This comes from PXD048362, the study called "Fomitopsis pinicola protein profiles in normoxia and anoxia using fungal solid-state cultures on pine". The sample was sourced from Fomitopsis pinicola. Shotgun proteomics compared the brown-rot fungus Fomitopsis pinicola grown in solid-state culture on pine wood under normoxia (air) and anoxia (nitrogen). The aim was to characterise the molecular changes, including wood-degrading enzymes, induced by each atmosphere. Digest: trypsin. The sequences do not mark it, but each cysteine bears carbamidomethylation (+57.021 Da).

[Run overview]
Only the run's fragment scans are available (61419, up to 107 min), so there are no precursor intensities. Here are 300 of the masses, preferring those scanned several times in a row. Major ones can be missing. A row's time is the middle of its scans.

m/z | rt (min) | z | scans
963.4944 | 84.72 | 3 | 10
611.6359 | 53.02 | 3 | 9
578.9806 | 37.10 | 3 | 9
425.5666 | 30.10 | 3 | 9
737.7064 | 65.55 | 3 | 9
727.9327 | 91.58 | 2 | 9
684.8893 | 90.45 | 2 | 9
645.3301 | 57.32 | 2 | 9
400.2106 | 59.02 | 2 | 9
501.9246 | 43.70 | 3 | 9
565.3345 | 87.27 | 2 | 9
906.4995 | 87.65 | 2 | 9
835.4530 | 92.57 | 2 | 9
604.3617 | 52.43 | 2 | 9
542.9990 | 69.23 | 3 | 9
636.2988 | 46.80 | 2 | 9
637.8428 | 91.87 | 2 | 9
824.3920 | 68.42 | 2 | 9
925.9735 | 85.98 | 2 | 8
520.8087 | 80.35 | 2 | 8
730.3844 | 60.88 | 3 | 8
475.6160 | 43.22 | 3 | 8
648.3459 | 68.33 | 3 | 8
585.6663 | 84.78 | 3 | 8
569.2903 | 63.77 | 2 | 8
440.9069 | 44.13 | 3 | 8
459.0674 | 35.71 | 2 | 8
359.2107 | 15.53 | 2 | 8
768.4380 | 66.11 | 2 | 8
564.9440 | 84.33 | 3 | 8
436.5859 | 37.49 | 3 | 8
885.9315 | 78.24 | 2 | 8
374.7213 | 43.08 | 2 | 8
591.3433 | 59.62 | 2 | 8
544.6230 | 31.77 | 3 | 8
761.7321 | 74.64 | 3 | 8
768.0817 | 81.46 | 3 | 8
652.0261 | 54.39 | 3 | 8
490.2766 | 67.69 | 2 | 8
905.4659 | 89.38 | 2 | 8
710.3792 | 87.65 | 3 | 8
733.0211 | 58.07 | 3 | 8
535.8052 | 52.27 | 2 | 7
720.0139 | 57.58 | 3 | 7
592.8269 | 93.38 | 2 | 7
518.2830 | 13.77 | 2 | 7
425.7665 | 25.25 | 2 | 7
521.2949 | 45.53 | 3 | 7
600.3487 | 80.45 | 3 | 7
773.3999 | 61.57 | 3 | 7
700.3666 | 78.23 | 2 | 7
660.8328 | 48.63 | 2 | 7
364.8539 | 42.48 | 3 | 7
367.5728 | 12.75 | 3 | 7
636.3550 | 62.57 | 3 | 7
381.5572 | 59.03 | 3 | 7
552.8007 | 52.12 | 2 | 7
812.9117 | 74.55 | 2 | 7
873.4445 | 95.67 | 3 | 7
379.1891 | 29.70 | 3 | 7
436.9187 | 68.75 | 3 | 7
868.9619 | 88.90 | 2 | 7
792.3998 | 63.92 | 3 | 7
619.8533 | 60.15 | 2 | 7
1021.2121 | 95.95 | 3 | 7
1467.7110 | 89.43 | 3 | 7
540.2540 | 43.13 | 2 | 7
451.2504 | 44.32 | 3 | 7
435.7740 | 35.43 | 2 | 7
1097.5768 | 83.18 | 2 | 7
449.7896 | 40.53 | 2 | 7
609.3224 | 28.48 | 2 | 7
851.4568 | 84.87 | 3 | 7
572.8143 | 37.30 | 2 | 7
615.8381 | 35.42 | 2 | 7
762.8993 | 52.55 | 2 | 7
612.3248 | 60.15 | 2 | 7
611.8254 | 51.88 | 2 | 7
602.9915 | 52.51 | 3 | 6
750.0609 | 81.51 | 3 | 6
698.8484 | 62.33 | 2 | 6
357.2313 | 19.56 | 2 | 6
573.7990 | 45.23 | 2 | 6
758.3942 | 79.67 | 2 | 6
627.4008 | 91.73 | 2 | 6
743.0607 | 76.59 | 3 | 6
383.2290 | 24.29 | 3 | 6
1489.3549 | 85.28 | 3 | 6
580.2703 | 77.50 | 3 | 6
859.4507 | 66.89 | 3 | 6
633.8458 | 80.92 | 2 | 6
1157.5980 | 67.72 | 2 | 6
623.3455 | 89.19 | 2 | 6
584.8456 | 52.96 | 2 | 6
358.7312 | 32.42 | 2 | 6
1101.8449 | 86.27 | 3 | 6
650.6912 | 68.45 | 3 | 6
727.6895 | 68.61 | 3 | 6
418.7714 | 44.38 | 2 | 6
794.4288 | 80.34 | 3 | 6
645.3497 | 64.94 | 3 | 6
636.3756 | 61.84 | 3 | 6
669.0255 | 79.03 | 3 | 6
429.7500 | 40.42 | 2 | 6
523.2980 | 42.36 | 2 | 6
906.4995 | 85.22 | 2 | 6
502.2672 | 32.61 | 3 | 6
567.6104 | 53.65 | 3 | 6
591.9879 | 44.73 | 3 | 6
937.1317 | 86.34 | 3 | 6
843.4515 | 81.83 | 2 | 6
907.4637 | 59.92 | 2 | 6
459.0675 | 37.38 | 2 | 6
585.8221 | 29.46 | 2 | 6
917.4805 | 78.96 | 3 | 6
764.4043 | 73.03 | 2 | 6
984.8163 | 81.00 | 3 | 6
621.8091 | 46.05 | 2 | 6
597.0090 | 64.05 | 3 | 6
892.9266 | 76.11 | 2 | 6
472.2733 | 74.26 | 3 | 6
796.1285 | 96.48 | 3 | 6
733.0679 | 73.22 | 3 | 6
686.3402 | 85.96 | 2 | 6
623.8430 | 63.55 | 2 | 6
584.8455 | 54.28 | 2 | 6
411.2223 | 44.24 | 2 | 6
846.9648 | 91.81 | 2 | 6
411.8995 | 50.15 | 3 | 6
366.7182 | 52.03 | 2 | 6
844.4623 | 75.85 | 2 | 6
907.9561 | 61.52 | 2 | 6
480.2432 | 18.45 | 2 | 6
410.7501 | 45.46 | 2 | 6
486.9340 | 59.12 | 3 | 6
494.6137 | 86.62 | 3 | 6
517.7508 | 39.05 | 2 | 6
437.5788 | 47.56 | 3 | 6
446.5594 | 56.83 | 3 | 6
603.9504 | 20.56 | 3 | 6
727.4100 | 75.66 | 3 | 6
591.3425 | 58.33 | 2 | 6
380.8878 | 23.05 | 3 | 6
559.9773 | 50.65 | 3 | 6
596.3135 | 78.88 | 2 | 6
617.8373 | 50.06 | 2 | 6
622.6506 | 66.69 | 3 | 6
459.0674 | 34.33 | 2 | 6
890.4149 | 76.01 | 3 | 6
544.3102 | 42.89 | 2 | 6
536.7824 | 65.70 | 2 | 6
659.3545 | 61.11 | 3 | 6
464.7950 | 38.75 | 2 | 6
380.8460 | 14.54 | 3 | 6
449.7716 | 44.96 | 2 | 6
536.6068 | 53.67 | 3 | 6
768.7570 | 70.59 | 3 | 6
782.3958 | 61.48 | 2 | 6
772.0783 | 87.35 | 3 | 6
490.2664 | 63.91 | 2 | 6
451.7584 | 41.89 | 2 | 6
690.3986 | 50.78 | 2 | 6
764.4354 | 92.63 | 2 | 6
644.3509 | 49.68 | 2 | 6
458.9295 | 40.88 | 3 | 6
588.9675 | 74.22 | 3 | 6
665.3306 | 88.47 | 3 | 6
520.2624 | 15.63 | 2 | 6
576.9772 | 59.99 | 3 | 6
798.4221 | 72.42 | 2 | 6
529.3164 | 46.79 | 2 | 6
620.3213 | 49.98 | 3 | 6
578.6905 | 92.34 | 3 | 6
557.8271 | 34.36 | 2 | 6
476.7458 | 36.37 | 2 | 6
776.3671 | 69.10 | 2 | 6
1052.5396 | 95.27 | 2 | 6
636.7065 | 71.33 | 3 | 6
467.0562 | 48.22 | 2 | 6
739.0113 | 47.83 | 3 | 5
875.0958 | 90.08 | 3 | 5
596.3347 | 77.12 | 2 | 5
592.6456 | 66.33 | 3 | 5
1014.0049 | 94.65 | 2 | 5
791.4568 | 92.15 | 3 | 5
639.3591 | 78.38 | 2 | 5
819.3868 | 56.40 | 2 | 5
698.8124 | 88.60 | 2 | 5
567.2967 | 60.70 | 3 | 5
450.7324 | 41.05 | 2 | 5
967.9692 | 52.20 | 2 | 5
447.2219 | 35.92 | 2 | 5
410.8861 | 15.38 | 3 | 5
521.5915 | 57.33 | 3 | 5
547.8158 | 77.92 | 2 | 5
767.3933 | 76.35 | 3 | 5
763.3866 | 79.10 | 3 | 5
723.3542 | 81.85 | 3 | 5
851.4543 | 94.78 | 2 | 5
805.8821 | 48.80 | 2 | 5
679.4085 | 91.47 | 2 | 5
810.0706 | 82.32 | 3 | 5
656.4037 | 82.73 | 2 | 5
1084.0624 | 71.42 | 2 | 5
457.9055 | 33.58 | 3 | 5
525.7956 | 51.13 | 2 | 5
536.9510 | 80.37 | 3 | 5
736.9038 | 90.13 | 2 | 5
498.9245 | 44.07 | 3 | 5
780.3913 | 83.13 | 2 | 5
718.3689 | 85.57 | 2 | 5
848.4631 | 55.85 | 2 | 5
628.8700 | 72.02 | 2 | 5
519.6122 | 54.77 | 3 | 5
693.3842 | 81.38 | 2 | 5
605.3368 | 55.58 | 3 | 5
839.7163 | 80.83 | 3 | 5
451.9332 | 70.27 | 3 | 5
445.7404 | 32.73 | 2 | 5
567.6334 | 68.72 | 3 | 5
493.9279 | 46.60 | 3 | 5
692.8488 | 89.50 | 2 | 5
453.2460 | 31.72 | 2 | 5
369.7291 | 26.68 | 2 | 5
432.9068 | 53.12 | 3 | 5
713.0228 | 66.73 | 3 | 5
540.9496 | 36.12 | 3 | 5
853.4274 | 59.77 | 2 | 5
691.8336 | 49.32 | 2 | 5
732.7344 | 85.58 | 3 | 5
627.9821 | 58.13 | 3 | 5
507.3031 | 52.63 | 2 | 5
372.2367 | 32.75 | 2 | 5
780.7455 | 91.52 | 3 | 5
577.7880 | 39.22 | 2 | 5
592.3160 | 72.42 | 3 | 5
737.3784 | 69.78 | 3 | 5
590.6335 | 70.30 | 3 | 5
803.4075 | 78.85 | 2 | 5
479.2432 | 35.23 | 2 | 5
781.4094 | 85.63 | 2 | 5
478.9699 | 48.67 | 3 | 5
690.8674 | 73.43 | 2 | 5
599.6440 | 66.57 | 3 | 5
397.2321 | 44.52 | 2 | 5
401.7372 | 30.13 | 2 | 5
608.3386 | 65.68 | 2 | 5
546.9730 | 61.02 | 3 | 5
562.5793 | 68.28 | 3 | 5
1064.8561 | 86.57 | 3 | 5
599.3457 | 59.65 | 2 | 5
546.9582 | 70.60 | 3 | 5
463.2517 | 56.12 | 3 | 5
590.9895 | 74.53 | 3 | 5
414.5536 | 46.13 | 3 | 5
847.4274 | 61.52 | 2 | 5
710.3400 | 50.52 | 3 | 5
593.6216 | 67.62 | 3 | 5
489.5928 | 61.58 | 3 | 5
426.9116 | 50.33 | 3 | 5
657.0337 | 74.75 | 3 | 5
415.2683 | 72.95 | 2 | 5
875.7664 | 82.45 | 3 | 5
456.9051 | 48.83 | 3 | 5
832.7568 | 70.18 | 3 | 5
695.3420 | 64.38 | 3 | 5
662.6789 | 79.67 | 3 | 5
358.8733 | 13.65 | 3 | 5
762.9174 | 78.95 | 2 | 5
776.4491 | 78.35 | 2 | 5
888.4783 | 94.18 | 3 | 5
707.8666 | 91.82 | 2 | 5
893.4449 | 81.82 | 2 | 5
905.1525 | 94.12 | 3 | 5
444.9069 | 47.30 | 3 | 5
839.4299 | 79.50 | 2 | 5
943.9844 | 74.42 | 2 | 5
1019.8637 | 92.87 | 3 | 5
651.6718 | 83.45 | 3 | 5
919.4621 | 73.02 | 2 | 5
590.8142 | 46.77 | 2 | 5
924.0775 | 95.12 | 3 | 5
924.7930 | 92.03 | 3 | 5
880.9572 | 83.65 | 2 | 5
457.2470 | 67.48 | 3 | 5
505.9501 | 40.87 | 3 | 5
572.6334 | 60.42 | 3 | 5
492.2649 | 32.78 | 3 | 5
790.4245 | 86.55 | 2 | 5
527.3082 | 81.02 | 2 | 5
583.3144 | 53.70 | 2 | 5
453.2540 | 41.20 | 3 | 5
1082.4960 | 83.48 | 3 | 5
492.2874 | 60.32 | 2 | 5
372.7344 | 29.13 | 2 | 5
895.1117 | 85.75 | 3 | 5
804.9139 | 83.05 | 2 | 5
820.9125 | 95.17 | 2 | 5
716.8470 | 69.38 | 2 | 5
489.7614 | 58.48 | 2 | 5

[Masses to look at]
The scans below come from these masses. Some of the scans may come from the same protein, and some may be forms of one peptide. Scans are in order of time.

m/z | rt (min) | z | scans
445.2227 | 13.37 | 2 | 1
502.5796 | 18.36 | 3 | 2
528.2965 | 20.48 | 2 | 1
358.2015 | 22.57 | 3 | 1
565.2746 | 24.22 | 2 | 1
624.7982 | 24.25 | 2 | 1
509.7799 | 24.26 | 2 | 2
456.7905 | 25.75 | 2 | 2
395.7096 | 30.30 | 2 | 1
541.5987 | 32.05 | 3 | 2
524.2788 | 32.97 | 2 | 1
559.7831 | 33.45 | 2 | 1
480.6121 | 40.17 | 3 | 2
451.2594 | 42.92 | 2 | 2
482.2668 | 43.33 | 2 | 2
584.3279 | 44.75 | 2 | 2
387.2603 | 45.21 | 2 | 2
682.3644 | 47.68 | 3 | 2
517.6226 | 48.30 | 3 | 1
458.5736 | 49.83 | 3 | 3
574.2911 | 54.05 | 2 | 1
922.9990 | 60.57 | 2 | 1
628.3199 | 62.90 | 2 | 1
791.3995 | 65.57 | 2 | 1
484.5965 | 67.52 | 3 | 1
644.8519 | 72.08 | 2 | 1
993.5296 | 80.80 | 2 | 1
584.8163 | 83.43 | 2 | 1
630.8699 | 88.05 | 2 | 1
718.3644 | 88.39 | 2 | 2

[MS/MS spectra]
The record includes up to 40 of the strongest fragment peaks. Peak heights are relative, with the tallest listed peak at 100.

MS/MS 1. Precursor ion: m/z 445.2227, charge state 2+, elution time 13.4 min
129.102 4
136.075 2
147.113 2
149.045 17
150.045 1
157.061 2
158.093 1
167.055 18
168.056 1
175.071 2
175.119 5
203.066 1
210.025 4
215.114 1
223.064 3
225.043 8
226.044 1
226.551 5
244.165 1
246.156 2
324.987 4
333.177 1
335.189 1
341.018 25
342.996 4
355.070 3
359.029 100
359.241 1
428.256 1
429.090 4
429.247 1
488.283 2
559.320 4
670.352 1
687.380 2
Fragment ions: y1 +R 175.119; y2 +A 246.156; y3 +L 359.241; y4 +E 488.283; y5 +A 559.320; y6 +Q 687.380; b2 +SD 203.066; y1-NH3 158.093; y6-NH3 670.352; y6-H2O²⁺ 335.189; a2 175.071
Peptide candidates:
1) SDQAELAR	90%

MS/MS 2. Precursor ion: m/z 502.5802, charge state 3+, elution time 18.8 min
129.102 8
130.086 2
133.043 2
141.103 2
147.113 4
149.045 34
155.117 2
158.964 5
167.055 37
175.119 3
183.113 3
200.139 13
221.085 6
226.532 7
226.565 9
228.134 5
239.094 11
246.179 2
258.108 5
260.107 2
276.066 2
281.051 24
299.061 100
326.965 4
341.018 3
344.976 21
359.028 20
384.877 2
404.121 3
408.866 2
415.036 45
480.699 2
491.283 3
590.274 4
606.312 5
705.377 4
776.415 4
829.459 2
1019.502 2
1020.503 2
Fragment ions: y1 +K 147.113; y4 +SKE 491.283; y5 +D 606.312; y6 +V 705.377; y7 +A 776.415; y9 +DQ 1019.502; y10²⁺ +C 590.274; b2 +NL 228.134; y1-H2O 129.102; y1-NH3 130.086; a2 200.139; C(cam) immonium 133.043; y9 iso1 1020.503
Peptide candidates:
1) NLVCDQAVDSKEK	90%

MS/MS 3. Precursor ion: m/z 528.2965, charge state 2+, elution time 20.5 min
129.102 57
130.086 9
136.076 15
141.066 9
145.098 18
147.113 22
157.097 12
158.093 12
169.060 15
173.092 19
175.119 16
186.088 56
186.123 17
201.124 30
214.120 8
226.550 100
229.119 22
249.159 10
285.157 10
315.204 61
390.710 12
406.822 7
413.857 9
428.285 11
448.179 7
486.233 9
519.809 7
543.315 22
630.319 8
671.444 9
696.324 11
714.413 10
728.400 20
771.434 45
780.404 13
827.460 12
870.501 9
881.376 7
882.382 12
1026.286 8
Fragment ions: y1 +K 147.113; y3 +PA 315.204; y4 +L 428.285; y8 714.413; y9 +G 771.434; y10 +V 870.501; b2 +AN 186.088; b3 +V 285.157; b6 +GGS 486.233; y1-H2O 129.102; y1-NH3 130.086; y2-NH3 201.124; b2-NH3 169.060; a2 158.093; internal-VGG 214.120
Peptide candidates:
1) ANVGGSAALPAK	99%

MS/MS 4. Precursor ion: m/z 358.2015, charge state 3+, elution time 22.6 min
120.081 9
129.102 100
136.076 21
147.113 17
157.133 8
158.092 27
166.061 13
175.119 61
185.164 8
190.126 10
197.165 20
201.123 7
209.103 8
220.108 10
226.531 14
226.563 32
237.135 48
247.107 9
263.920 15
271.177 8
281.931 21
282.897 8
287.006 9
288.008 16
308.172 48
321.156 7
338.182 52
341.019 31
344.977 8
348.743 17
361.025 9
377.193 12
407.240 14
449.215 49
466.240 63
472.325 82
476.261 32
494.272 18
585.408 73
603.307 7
Fragment ions: y1 +R 175.119; y2 +Y 338.182; y3 +Q 466.240; b2 +VH 237.135; b3 +A 308.172; b4 +V 407.240; b5 +S 494.272; y1-NH3 158.092; y2-NH3 321.156; y3-NH3 449.215; b5-H2O 476.261; internal-SL 201.123; internal-HA 209.103; Y immonium 136.076
Peptide candidates:
1) VHAVSLQYR	99%

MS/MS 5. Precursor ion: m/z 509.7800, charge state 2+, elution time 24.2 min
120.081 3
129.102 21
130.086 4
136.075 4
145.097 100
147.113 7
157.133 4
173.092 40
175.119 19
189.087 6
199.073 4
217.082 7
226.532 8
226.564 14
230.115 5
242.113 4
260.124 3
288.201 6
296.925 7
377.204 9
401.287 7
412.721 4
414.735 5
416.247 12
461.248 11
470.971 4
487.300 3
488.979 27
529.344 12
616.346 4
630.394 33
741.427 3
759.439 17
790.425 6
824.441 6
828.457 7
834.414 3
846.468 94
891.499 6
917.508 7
Fragment ions: y1 +R 175.119; y2 +I 288.201; y3 +L 401.287; y4 +Q 529.344; y5 +T 630.394; y6 +E 759.439; y7 +S 846.468; y8 +A 917.508; b2 +TA 173.092; b3 +S 260.124; y6-H2O 741.427; y7-H2O 828.457; y7-H2O²⁺ 414.735; b3-H2O 242.113; a2 145.097; internal-SE-CO 189.087; internal-SE-H2O 199.073; internal-SE 217.082; internal-TQ 230.115
Peptide candidates:
1) TASETQLIR	99%

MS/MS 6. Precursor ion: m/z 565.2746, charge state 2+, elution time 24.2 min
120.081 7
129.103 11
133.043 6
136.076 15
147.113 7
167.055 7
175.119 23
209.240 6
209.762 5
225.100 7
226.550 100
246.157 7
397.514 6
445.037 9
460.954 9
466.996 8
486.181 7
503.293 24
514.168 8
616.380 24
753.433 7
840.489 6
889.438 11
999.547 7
Fragment ions: y1 +R 175.119; y2 +A 246.157; y5 +SGI 503.293; y6 +I 616.380; y7 +H 753.433; b4 514.168; C(cam) immonium 133.043
Peptide candidates:
1) [Acetyl]-SCSHISGIAR	99%

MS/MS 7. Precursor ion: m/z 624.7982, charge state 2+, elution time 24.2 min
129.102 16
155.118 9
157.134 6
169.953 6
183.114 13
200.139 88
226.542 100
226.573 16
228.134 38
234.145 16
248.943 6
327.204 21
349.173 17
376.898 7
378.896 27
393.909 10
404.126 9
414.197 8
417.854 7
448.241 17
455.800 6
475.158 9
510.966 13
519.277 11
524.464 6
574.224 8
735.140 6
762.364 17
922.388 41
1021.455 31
Relative to scan 2, the neutral mass is about 257.14 Da lighter. Recurring here: that scan's b2. Moved by the same mass: that scan's y4 to 234.145 (y2 here), y5 to 349.173 (y3 here), y6 to 448.241 (y4 here), y7 to 519.277 (y5 here), y9 to 762.364 (y7 here).
Fragment ions: y2 +SK 234.145; y3 +D 349.173; y4 +V 448.241; y5 +A 519.277; y7 +DQ 762.364; y8 +C 922.388; y9 +V 1021.455; b2 +NL 228.134; b3 +V 327.204; y1-H2O 129.102; a2 200.139; internal-CDQ 404.126; internal-DQAV 414.197; internal-CDQA 475.158
Peptide candidates:
1) NLVCDQAVDSK	99%

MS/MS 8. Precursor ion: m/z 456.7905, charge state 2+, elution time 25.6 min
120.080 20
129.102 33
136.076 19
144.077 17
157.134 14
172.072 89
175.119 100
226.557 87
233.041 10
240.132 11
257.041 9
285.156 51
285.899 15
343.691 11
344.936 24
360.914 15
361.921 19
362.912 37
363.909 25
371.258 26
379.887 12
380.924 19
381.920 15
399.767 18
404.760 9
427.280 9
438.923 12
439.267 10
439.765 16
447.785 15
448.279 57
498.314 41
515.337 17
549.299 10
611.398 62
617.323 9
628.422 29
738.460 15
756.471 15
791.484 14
Fragment ions: y1 +R 175.119; y4 +ALR 515.337; y5 +L 628.422; y6²⁺ +I 371.258; y7²⁺ +G 399.767; b2 +NG 172.072; b3 +I 285.156; b7 738.460; y3-NH3 427.280; y4-NH3 498.314; y5-NH3 611.398; a2 144.077; parent-H2O²⁺ 447.785; parent-NH3²⁺ 448.279
Peptide candidates:
1) NGILALRR	99%

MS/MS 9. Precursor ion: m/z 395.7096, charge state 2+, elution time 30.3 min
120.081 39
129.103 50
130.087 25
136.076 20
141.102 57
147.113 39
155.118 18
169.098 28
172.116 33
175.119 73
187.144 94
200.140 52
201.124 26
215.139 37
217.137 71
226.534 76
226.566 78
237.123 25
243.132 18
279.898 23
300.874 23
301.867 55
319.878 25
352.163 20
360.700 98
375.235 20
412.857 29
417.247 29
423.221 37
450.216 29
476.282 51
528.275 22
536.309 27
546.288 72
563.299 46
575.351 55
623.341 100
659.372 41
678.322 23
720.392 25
Fragment ions: no assignments
Peptide candidates: no reliable match

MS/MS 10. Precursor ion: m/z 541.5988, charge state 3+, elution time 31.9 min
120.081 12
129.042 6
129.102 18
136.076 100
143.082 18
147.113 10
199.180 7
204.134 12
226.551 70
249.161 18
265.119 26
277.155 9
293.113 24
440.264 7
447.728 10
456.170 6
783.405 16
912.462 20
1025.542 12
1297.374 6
Fragment ions: y1 +K 147.113; y2 +G 204.134; y4 +HV 440.264; y7 +SQQ 783.405; y8 +E 912.462; y9 +L 1025.542; b2 +AA 143.082; y1-H2O 129.102; y8-H2O²⁺ 447.728; internal-YL-CO 249.161; internal-YE-CO 265.119; internal-YL 277.155; internal-YE 293.113; Y immonium 136.076
Peptide candidates:
1) AAYEYLESQQHVGK	99%

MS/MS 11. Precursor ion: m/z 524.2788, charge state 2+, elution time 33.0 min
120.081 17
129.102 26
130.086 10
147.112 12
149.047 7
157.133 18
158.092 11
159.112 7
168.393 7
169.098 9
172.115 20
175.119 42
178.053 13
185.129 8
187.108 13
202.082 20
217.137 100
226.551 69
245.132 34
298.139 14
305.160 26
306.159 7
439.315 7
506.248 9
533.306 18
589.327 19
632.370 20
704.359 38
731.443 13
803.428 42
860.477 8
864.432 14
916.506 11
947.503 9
Fragment ions: y1 +K 147.112; y6 589.327; y7 +D 704.359; y8 +V 803.428; y9 +L 916.506; b2 +ML 245.132; y1-H2O 129.102; y1-NH3 130.086; a2 217.137; internal-GSG 202.082
Peptide candidates:
1) MLVDGSGQIK	99%

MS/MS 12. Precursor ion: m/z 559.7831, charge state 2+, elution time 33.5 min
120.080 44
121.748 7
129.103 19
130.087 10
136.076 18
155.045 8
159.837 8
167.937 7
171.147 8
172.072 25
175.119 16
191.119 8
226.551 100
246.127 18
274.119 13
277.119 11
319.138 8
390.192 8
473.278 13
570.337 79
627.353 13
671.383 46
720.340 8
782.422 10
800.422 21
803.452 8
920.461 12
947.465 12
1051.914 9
Fragment ions: y1 +R 175.119; y4 +GQL 473.278; y5 +P 570.337; y6 +T 671.383; y7 +E 800.422; b2 +GN 172.072; b3 +F 319.138; y7-H2O 782.422; b2-NH3 155.045; internal-FE 277.119; F immonium 120.080
Peptide candidates:
1) GNFETPGQLR	99%

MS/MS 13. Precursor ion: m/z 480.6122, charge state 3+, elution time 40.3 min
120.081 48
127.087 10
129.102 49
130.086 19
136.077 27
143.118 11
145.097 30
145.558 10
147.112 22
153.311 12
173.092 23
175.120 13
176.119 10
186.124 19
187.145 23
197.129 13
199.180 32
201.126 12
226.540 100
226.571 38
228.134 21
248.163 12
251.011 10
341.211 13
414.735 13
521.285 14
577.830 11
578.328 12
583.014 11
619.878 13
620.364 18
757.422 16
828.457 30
Fragment ions: y1 +K 147.112; y2 +T 248.163; y6 620.364; y7 +H 757.422; y8 +A 828.457; y8²⁺ 414.735; y10²⁺ +NV 521.285; y11²⁺ +I 577.830; b2 +AT 173.092; y1-H2O 129.102; y1-NH3 130.086; a2 145.097; y11²⁺ iso1 578.328
Peptide candidates:
1) ATLINVAHTSLATK	99%

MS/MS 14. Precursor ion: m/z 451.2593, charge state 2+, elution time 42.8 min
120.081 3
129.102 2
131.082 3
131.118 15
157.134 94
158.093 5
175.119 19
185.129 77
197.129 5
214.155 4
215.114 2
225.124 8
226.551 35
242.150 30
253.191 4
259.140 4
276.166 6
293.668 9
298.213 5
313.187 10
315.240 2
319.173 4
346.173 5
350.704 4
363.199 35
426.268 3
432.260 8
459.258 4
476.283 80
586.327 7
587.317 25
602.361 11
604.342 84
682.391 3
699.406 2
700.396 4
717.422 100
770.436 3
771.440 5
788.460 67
Fragment ions: y1 +R 175.119; y3 +SG 319.173; y4 +L 432.260; y6 +GL 602.361; b2 +LA 185.129; y1-NH3 158.093; y2-NH3 215.114; a2 157.134
Peptide candidates:
1) LADGLLSGR	75%

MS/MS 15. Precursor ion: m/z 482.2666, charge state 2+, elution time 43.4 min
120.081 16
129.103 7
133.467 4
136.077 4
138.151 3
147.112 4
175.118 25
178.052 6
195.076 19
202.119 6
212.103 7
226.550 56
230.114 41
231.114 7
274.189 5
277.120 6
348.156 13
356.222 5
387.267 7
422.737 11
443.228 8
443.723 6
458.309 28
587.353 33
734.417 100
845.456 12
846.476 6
Fragment ions: y1 +R 175.118; y2 +V 274.189; y3 +L 387.267; y4 +A 458.309; y5 +E 587.353; y6 +F 734.417; b2 +TQ 230.114; y7-NH3 845.456; y7-H2O²⁺ 422.737; b2-H2O 212.103; a2 202.119; internal-FE 277.120; internal-FEA 348.156; F immonium 120.081
Peptide candidates:
1) TQFEALVR	99%

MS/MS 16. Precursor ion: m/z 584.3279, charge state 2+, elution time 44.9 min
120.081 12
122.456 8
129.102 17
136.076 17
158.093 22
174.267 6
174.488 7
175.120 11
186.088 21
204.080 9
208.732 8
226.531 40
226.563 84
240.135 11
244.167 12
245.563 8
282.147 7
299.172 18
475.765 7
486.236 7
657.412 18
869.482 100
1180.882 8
Fragment ions: y1 +R 175.120; y6 657.412; y8 +PD 869.482; b2 +NA 186.088; b3 +L 299.172; b3-NH3 282.147; a2 158.093
Peptide candidates:
1) NALPDAVAIQR	90%

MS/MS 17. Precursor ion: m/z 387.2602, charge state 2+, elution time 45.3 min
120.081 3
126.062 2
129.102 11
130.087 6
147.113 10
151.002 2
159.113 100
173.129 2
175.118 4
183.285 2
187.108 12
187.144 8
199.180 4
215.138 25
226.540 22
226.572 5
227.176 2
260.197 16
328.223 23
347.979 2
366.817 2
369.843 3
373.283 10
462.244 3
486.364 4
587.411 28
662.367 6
Fragment ions: y1 +K 147.113; y2 +I 260.197; y3 +L 373.283; y4 +L 486.364; y5 +T 587.411; b2 +SV 187.108; y1-H2O 129.102; y1-NH3 130.087; a2 159.113; internal-TL-CO 187.144; internal-LL-CO 199.180; internal-TL 215.138; internal-LL 227.176; internal-TLL 328.223
Peptide candidates:
1) SVTLLIK	99%

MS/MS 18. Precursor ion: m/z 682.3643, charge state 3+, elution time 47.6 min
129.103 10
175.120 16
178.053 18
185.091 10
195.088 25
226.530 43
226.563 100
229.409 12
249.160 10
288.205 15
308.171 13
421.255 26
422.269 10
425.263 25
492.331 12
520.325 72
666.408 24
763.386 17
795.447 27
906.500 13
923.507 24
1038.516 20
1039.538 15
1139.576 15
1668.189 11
Fragment ions: y1 +R 175.120; y2 +L 288.205; y3 +H 425.263; y5 +LQ 666.408; y6 +E 795.447; y7 +Q 923.507; y8 +D 1038.516; y9 +T 1139.576; y13²⁺ 763.386; b2 +HG 195.088; b3 +L 308.171; b4 +L 421.255; b5 +V 520.325; b9 906.500; a5 492.331; internal-PS 185.091
Peptide candidates:
1) HGLLVPSTTTDQELQHLR	99%

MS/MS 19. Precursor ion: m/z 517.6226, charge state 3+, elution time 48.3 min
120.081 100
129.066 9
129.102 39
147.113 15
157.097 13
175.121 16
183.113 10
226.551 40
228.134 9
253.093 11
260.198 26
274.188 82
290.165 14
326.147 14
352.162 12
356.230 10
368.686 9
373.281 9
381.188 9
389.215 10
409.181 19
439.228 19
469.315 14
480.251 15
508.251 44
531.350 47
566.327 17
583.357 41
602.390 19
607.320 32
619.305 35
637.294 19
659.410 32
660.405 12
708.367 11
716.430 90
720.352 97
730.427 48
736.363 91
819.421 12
Fragment ions: y1 +K 147.113; y2 +L 260.198; y3 +I 373.281; y5 +GT 531.350; y6 +A 602.390; y7 +G 659.410; y8 +G 716.430; b2 +GV 157.097; b4 +DH 409.181; b5 +V 508.251; b6 +V 607.320; b7 +E 736.363; b7²⁺ 368.686; a2 129.102; a4 381.188; a7 708.367; internal-GA 129.066; internal-DH 253.093; internal-VDH 352.162
Peptide candidates:
1) GVDHVVEVGGAGTILK	99%
Likely also present: KGVAINFVTTEDVR (3+), giving y1 175.121; y2 274.188; b4 356.230; y3 389.215; b5 469.315; b6 583.357; y5 619.305; y6 720.352; b7 730.427; y7 819.421

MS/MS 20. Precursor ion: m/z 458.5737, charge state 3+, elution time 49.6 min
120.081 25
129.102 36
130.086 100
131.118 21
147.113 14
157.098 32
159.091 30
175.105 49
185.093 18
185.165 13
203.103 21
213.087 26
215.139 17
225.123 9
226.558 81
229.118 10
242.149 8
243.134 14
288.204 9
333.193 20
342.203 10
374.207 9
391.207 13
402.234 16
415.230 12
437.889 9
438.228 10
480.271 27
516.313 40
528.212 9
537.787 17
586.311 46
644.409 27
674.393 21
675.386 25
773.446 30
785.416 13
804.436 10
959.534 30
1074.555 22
Fragment ions: y2 +LR 288.204; y4 +EV 516.313; y5 +K 644.409; y6 +E 773.446; y7 +W 959.534; y7²⁺ 480.271; y8 +D 1074.555; y8²⁺ 537.787; y9²⁺ +P 586.311; y9³⁺ 391.207; b2 +TT 203.103; b2-H2O 185.093; a2 175.105; internal-EVL 342.203; internal-PDWE 528.212; W immonium 159.091
Peptide candidates:
1) TTPDWEKEVLR	99%

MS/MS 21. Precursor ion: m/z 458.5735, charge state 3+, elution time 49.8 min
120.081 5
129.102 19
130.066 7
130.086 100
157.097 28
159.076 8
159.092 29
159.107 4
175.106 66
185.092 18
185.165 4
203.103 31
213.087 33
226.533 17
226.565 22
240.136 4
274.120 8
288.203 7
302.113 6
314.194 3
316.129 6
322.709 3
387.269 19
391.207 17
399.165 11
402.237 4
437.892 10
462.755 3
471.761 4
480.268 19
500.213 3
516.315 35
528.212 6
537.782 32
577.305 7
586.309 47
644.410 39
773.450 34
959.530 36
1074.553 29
Same precursor as scan 20 and at about the same time. The peaks in common include that scan's y5, y6, y7, y7²⁺, y8, y8²⁺, y9²⁺ and y9³⁺.
Fragment ions: y2 +LR 288.203; y3 +V 387.269; y4 +E 516.315; y5 +K 644.410; y5²⁺ 322.709; y6 +E 773.450; y7 +W 959.530; y7²⁺ 480.268; y8 +D 1074.553; y8²⁺ 537.782; y9²⁺ +P 586.309; y9³⁺ 391.207; b2 +TT 203.103; y5-NH3²⁺ 314.194; y7-NH3²⁺ 471.761; y9-H2O²⁺ 577.305; b2-H2O 185.092; a2 175.106; internal-PD 213.087; internal-DW-CO 274.120; internal-DW 302.113; internal-WE 316.129; internal-PDW 399.165; internal-TPDW 500.213; internal-PDWE 528.212; W immonium 159.092
Peptide candidates:
1) TTPDWEKEVLR	99%

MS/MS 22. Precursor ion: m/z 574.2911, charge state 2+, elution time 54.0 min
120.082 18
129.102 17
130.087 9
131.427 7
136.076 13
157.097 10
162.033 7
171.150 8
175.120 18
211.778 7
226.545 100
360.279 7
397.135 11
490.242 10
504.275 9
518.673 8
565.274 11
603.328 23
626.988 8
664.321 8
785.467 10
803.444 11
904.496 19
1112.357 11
Fragment ions: y1 +R 175.120; y3 +WE 490.242; y4 +L 603.328; y6 +SI 803.444; y7 +T 904.496
Peptide candidates:
1) QDTSILWER	99%

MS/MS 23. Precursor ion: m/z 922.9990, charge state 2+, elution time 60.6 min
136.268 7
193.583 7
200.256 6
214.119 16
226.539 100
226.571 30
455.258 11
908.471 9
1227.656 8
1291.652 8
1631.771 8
Fragment ions: y13 1291.652; b3 +AAA 214.119; b5 +LQ 455.258
Peptide candidates:
1) AAALQVNTTGAM[Oxidation]GLANVVK	60%

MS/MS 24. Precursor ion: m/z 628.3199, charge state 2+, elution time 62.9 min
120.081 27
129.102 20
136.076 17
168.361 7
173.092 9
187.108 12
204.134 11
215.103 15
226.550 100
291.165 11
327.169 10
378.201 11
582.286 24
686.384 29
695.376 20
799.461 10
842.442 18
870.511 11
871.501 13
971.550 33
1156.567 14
Fragment ions: y2 +GK 204.134; y3 +S 291.165; y4 +S 378.201; y6 +GF 582.286; y7 +L 695.376; y8 +F 842.442; y11 +DAQ 1156.567; b2 +VD 215.103; y1-H2O 129.102; a2 187.108; F immonium 120.081
Peptide candidates:
1) VDAQFLGFSSGK	99%

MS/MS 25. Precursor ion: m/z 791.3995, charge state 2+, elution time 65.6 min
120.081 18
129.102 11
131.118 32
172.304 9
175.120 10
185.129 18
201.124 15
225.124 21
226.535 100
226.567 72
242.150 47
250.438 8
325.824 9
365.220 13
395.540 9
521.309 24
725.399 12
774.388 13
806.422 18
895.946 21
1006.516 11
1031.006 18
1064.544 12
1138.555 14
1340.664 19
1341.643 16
Fragment ions: y3 +FAK 365.220; y5 +GV 521.309; y10 1064.544; y12 +FE 1340.664; b2 +IQ 242.150; y1-H2O 129.102; y2-NH3 201.124; b2-NH3 225.124; F immonium 120.081
Peptide candidates:
1) IQFENNSDIGVFAK	90%

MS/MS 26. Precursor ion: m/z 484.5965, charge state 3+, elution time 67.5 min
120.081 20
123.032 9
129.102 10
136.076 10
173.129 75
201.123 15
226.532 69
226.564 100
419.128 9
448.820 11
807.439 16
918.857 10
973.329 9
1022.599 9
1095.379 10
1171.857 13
Fragment ions: y6 807.439; b2 +SL 201.123; y1-H2O 129.102; a2 173.129; F immonium 120.081
Peptide candidates:
1) SLETTLFDRLEK	60%

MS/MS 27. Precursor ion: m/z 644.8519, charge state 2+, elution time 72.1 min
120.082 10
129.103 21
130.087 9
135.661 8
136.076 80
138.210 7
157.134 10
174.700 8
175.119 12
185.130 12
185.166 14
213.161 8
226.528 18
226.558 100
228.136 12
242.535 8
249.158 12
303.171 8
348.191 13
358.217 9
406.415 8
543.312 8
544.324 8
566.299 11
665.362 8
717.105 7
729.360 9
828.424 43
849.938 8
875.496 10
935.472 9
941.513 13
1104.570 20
Fragment ions: y4 566.299; y5 +V 665.362; y6 +Y 828.424; y7 +L 941.513; y8 +Y 1104.570; b2 +LA 185.130; b3 +Y 348.191; a2 157.134; Y immonium 136.076
Peptide candidates:
1) LAYLYVYERV	99%

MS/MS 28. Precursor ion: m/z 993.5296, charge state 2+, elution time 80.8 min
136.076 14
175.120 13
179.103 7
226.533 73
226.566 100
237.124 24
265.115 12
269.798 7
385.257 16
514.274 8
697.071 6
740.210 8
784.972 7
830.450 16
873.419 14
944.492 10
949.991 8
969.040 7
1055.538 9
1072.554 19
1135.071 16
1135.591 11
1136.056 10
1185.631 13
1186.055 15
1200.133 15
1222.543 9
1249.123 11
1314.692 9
Fragment ions: y1 +R 175.120; y8 830.450; y9 +N 944.492; y10 +Q 1072.554; y11 +I 1185.631
Peptide candidates:
1) VLLSEMQIQNPTAAMIAR	90%

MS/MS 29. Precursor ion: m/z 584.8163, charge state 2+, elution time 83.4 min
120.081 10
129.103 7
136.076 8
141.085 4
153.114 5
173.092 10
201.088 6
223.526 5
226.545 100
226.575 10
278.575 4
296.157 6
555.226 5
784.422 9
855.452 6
Fragment ions: y6 784.422; y7 +A 855.452; b2 +EA 201.088; y1-H2O 129.103; b3-H2O 296.157; a2 173.092; F immonium 120.081
Peptide candidates:
1) EALAFLETFK	90%

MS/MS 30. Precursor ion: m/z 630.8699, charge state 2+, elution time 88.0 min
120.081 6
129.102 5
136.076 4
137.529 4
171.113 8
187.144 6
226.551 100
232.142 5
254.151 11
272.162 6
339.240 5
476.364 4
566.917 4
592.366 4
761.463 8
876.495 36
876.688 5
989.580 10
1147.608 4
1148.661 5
Fragment ions: y8 989.580; b2 +IG 171.113; b3 +T 272.162; b3-H2O 254.151; Y immonium 136.076
Peptide candidates:
1) IGTKYEIPALR	60%

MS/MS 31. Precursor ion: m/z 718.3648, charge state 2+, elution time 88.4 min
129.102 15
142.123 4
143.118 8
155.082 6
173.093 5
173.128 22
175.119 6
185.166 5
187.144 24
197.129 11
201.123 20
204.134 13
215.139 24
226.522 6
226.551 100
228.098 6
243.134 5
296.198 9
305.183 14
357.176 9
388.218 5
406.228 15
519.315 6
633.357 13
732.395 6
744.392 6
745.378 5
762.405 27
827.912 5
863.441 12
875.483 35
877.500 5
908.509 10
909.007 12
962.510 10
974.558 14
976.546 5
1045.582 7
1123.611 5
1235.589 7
Fragment ions: y1 +R 175.119; y7 732.395; y8 +M 863.441; y9 +V 962.510; y12 +SDA 1235.589; b2 +SL 201.123; a2 173.128
Peptide candidates:
1) SLSDAVMQALSSAR	90%
Likely also present: LTVTASSTTSGTAVIENLTTGK (3+), giving y2 204.134; b2 215.139; y3 305.183; y4 406.228; y5 519.315; y6 633.357; y8 875.483; y10 1045.582

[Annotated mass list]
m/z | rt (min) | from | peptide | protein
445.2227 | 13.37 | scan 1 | SDQAELAR | DNA helicase (S8F9L6)
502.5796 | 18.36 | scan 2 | NLVCDQAVDSKEK | T-complex protein 1 subunit zeta (S8EHB9)
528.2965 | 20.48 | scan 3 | ANVGGSAALPAK | Ubiquitin carboxyl-terminal hydrolase (S8DTB6)
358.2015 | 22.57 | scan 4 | VHAVSLQYR | NAD-binding protein (S8DT83)
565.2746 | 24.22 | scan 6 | [Acetyl]-SCSHISGIAR | Ubiquitin carboxyl-terminal hydrolase (S8DTB6)
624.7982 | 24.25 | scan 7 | NLVCDQAVDSK | T-complex protein 1 subunit zeta (S8EHB9)
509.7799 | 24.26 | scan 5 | TASETQLIR | T-complex protein 1 subunit zeta (S8EHB9)
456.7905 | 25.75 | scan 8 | NGILALRR | T-complex protein 1 subunit zeta (S8EHB9)
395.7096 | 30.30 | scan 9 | no label | -
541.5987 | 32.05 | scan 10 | AAYEYLESQQHVGK | NAD-binding protein (S8DT83)
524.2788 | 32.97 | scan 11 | MLVDGSGQIK | T-complex protein 1 subunit zeta (S8EHB9)
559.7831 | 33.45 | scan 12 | GNFETPGQLR | Peptidase S9 prolyl oligopeptidase catalytic domain-containing protein (S8EM41)
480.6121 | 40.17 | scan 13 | ATLINVAHTSLATK | T-complex protein 1 subunit zeta (S8EHB9)
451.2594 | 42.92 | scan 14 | LADGLLSGR (uncertain) | Ubiquitin carboxyl-terminal hydrolase (S8DTB6), if the peptide is right
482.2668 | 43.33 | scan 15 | TQFEALVR | NAD-binding protein (S8DT83)
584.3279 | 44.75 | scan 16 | NALPDAVAIQR | TIF6
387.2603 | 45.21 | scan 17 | SVTLLIK | T-complex protein 1 subunit zeta (S8EHB9)
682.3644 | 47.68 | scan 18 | HGLLVPSTTTDQELQHLR | TIF6
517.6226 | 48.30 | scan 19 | GVDHVVEVGGAGTILK | NAD-binding protein (S8DT83)
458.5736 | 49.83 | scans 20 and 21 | TTPDWEKEVLR | NAD-binding protein (S8DT83)
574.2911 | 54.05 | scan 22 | QDTSILWER | Peptidase S9 prolyl oligopeptidase catalytic domain-containing protein (S8EM41)
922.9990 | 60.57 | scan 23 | AAALQVNTTGAM[Oxidation]GLANVVK (uncertain) | T-complex protein 1 subunit zeta (S8EHB9), if the peptide is right
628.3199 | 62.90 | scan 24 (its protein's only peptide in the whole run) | VDAQFLGFSSGK | Actin cytoskeleton-regulatory complex protein SLA1 (S8EF55) (rests on one peptide)
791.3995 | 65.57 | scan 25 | IQFENNSDIGVFAK | TIF6
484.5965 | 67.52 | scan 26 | SLETTLFDRLEK (uncertain) | DNA helicase (S8F9L6), if the peptide is right
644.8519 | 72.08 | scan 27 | LAYLYVYERV | Ubiquitin carboxyl-terminal hydrolase (S8DTB6)
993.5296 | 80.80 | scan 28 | VLLSEMQIQNPTAAMIAR | T-complex protein 1 subunit zeta (S8EHB9)
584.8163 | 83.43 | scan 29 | EALAFLETFK | T-complex protein 1 subunit zeta (S8EHB9)
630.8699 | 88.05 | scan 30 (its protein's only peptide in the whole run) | IGTKYEIPALR (uncertain) | BTB domain-containing protein (S8E280), if the peptide is right (rests on one peptide)
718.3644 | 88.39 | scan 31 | SLSDAVMQALSSAR | Ubiquitin carboxyl-terminal hydrolase (S8DTB6)

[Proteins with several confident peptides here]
- Scans 2, 5, 7, 8, 11, 13, 17, 28 and 29: 9 peptides of T-complex protein 1 subunit zeta (FOMPIDRAFT_1059172, S8EHB9, Fomitopsis schrenkii). These scans cover residues 47-56, 63-80, 130-139, 147-160, 211-219, 290-302, 325-332 and 388-394 of its 552 residues. Scan 23 may belong here too.
- Scans 3, 6, 27 and 31: 4 peptides of Ubiquitin carboxyl-terminal hydrolase (FOMPIDRAFT_161665, S8DTB6, Fomitopsis schrenkii). These scans cover residues 2-11, 137-150, 729-740 and 797-806 of its 806 residues. Scan 14 may belong here too.
- Scans 4, 10, 15, 19, 20 and 21: 5 peptides of NAD-binding protein (FOMPIDRAFT_160885, S8DT83, Fomitopsis schrenkii). These scans cover residues 40-48, 219-229, 235-250, 296-303 and 325-338 of its 346 residues.
- Scans 12 and 22: 2 peptides of Peptidase S9 prolyl oligopeptidase catalytic domain-containing protein (FOMPIDRAFT_1045269, S8EM41, Fomitopsis schrenkii). These scans cover residues 23-32 and 146-154 of its 261 residues.
- Scans 16, 18 and 25: 3 peptides of Eukaryotic translation initiation factor 6 (TIF6, S8EAF1, Fomitopsis schrenkii). These scans cover residues 5-18 and 68-96 of its 245 residues.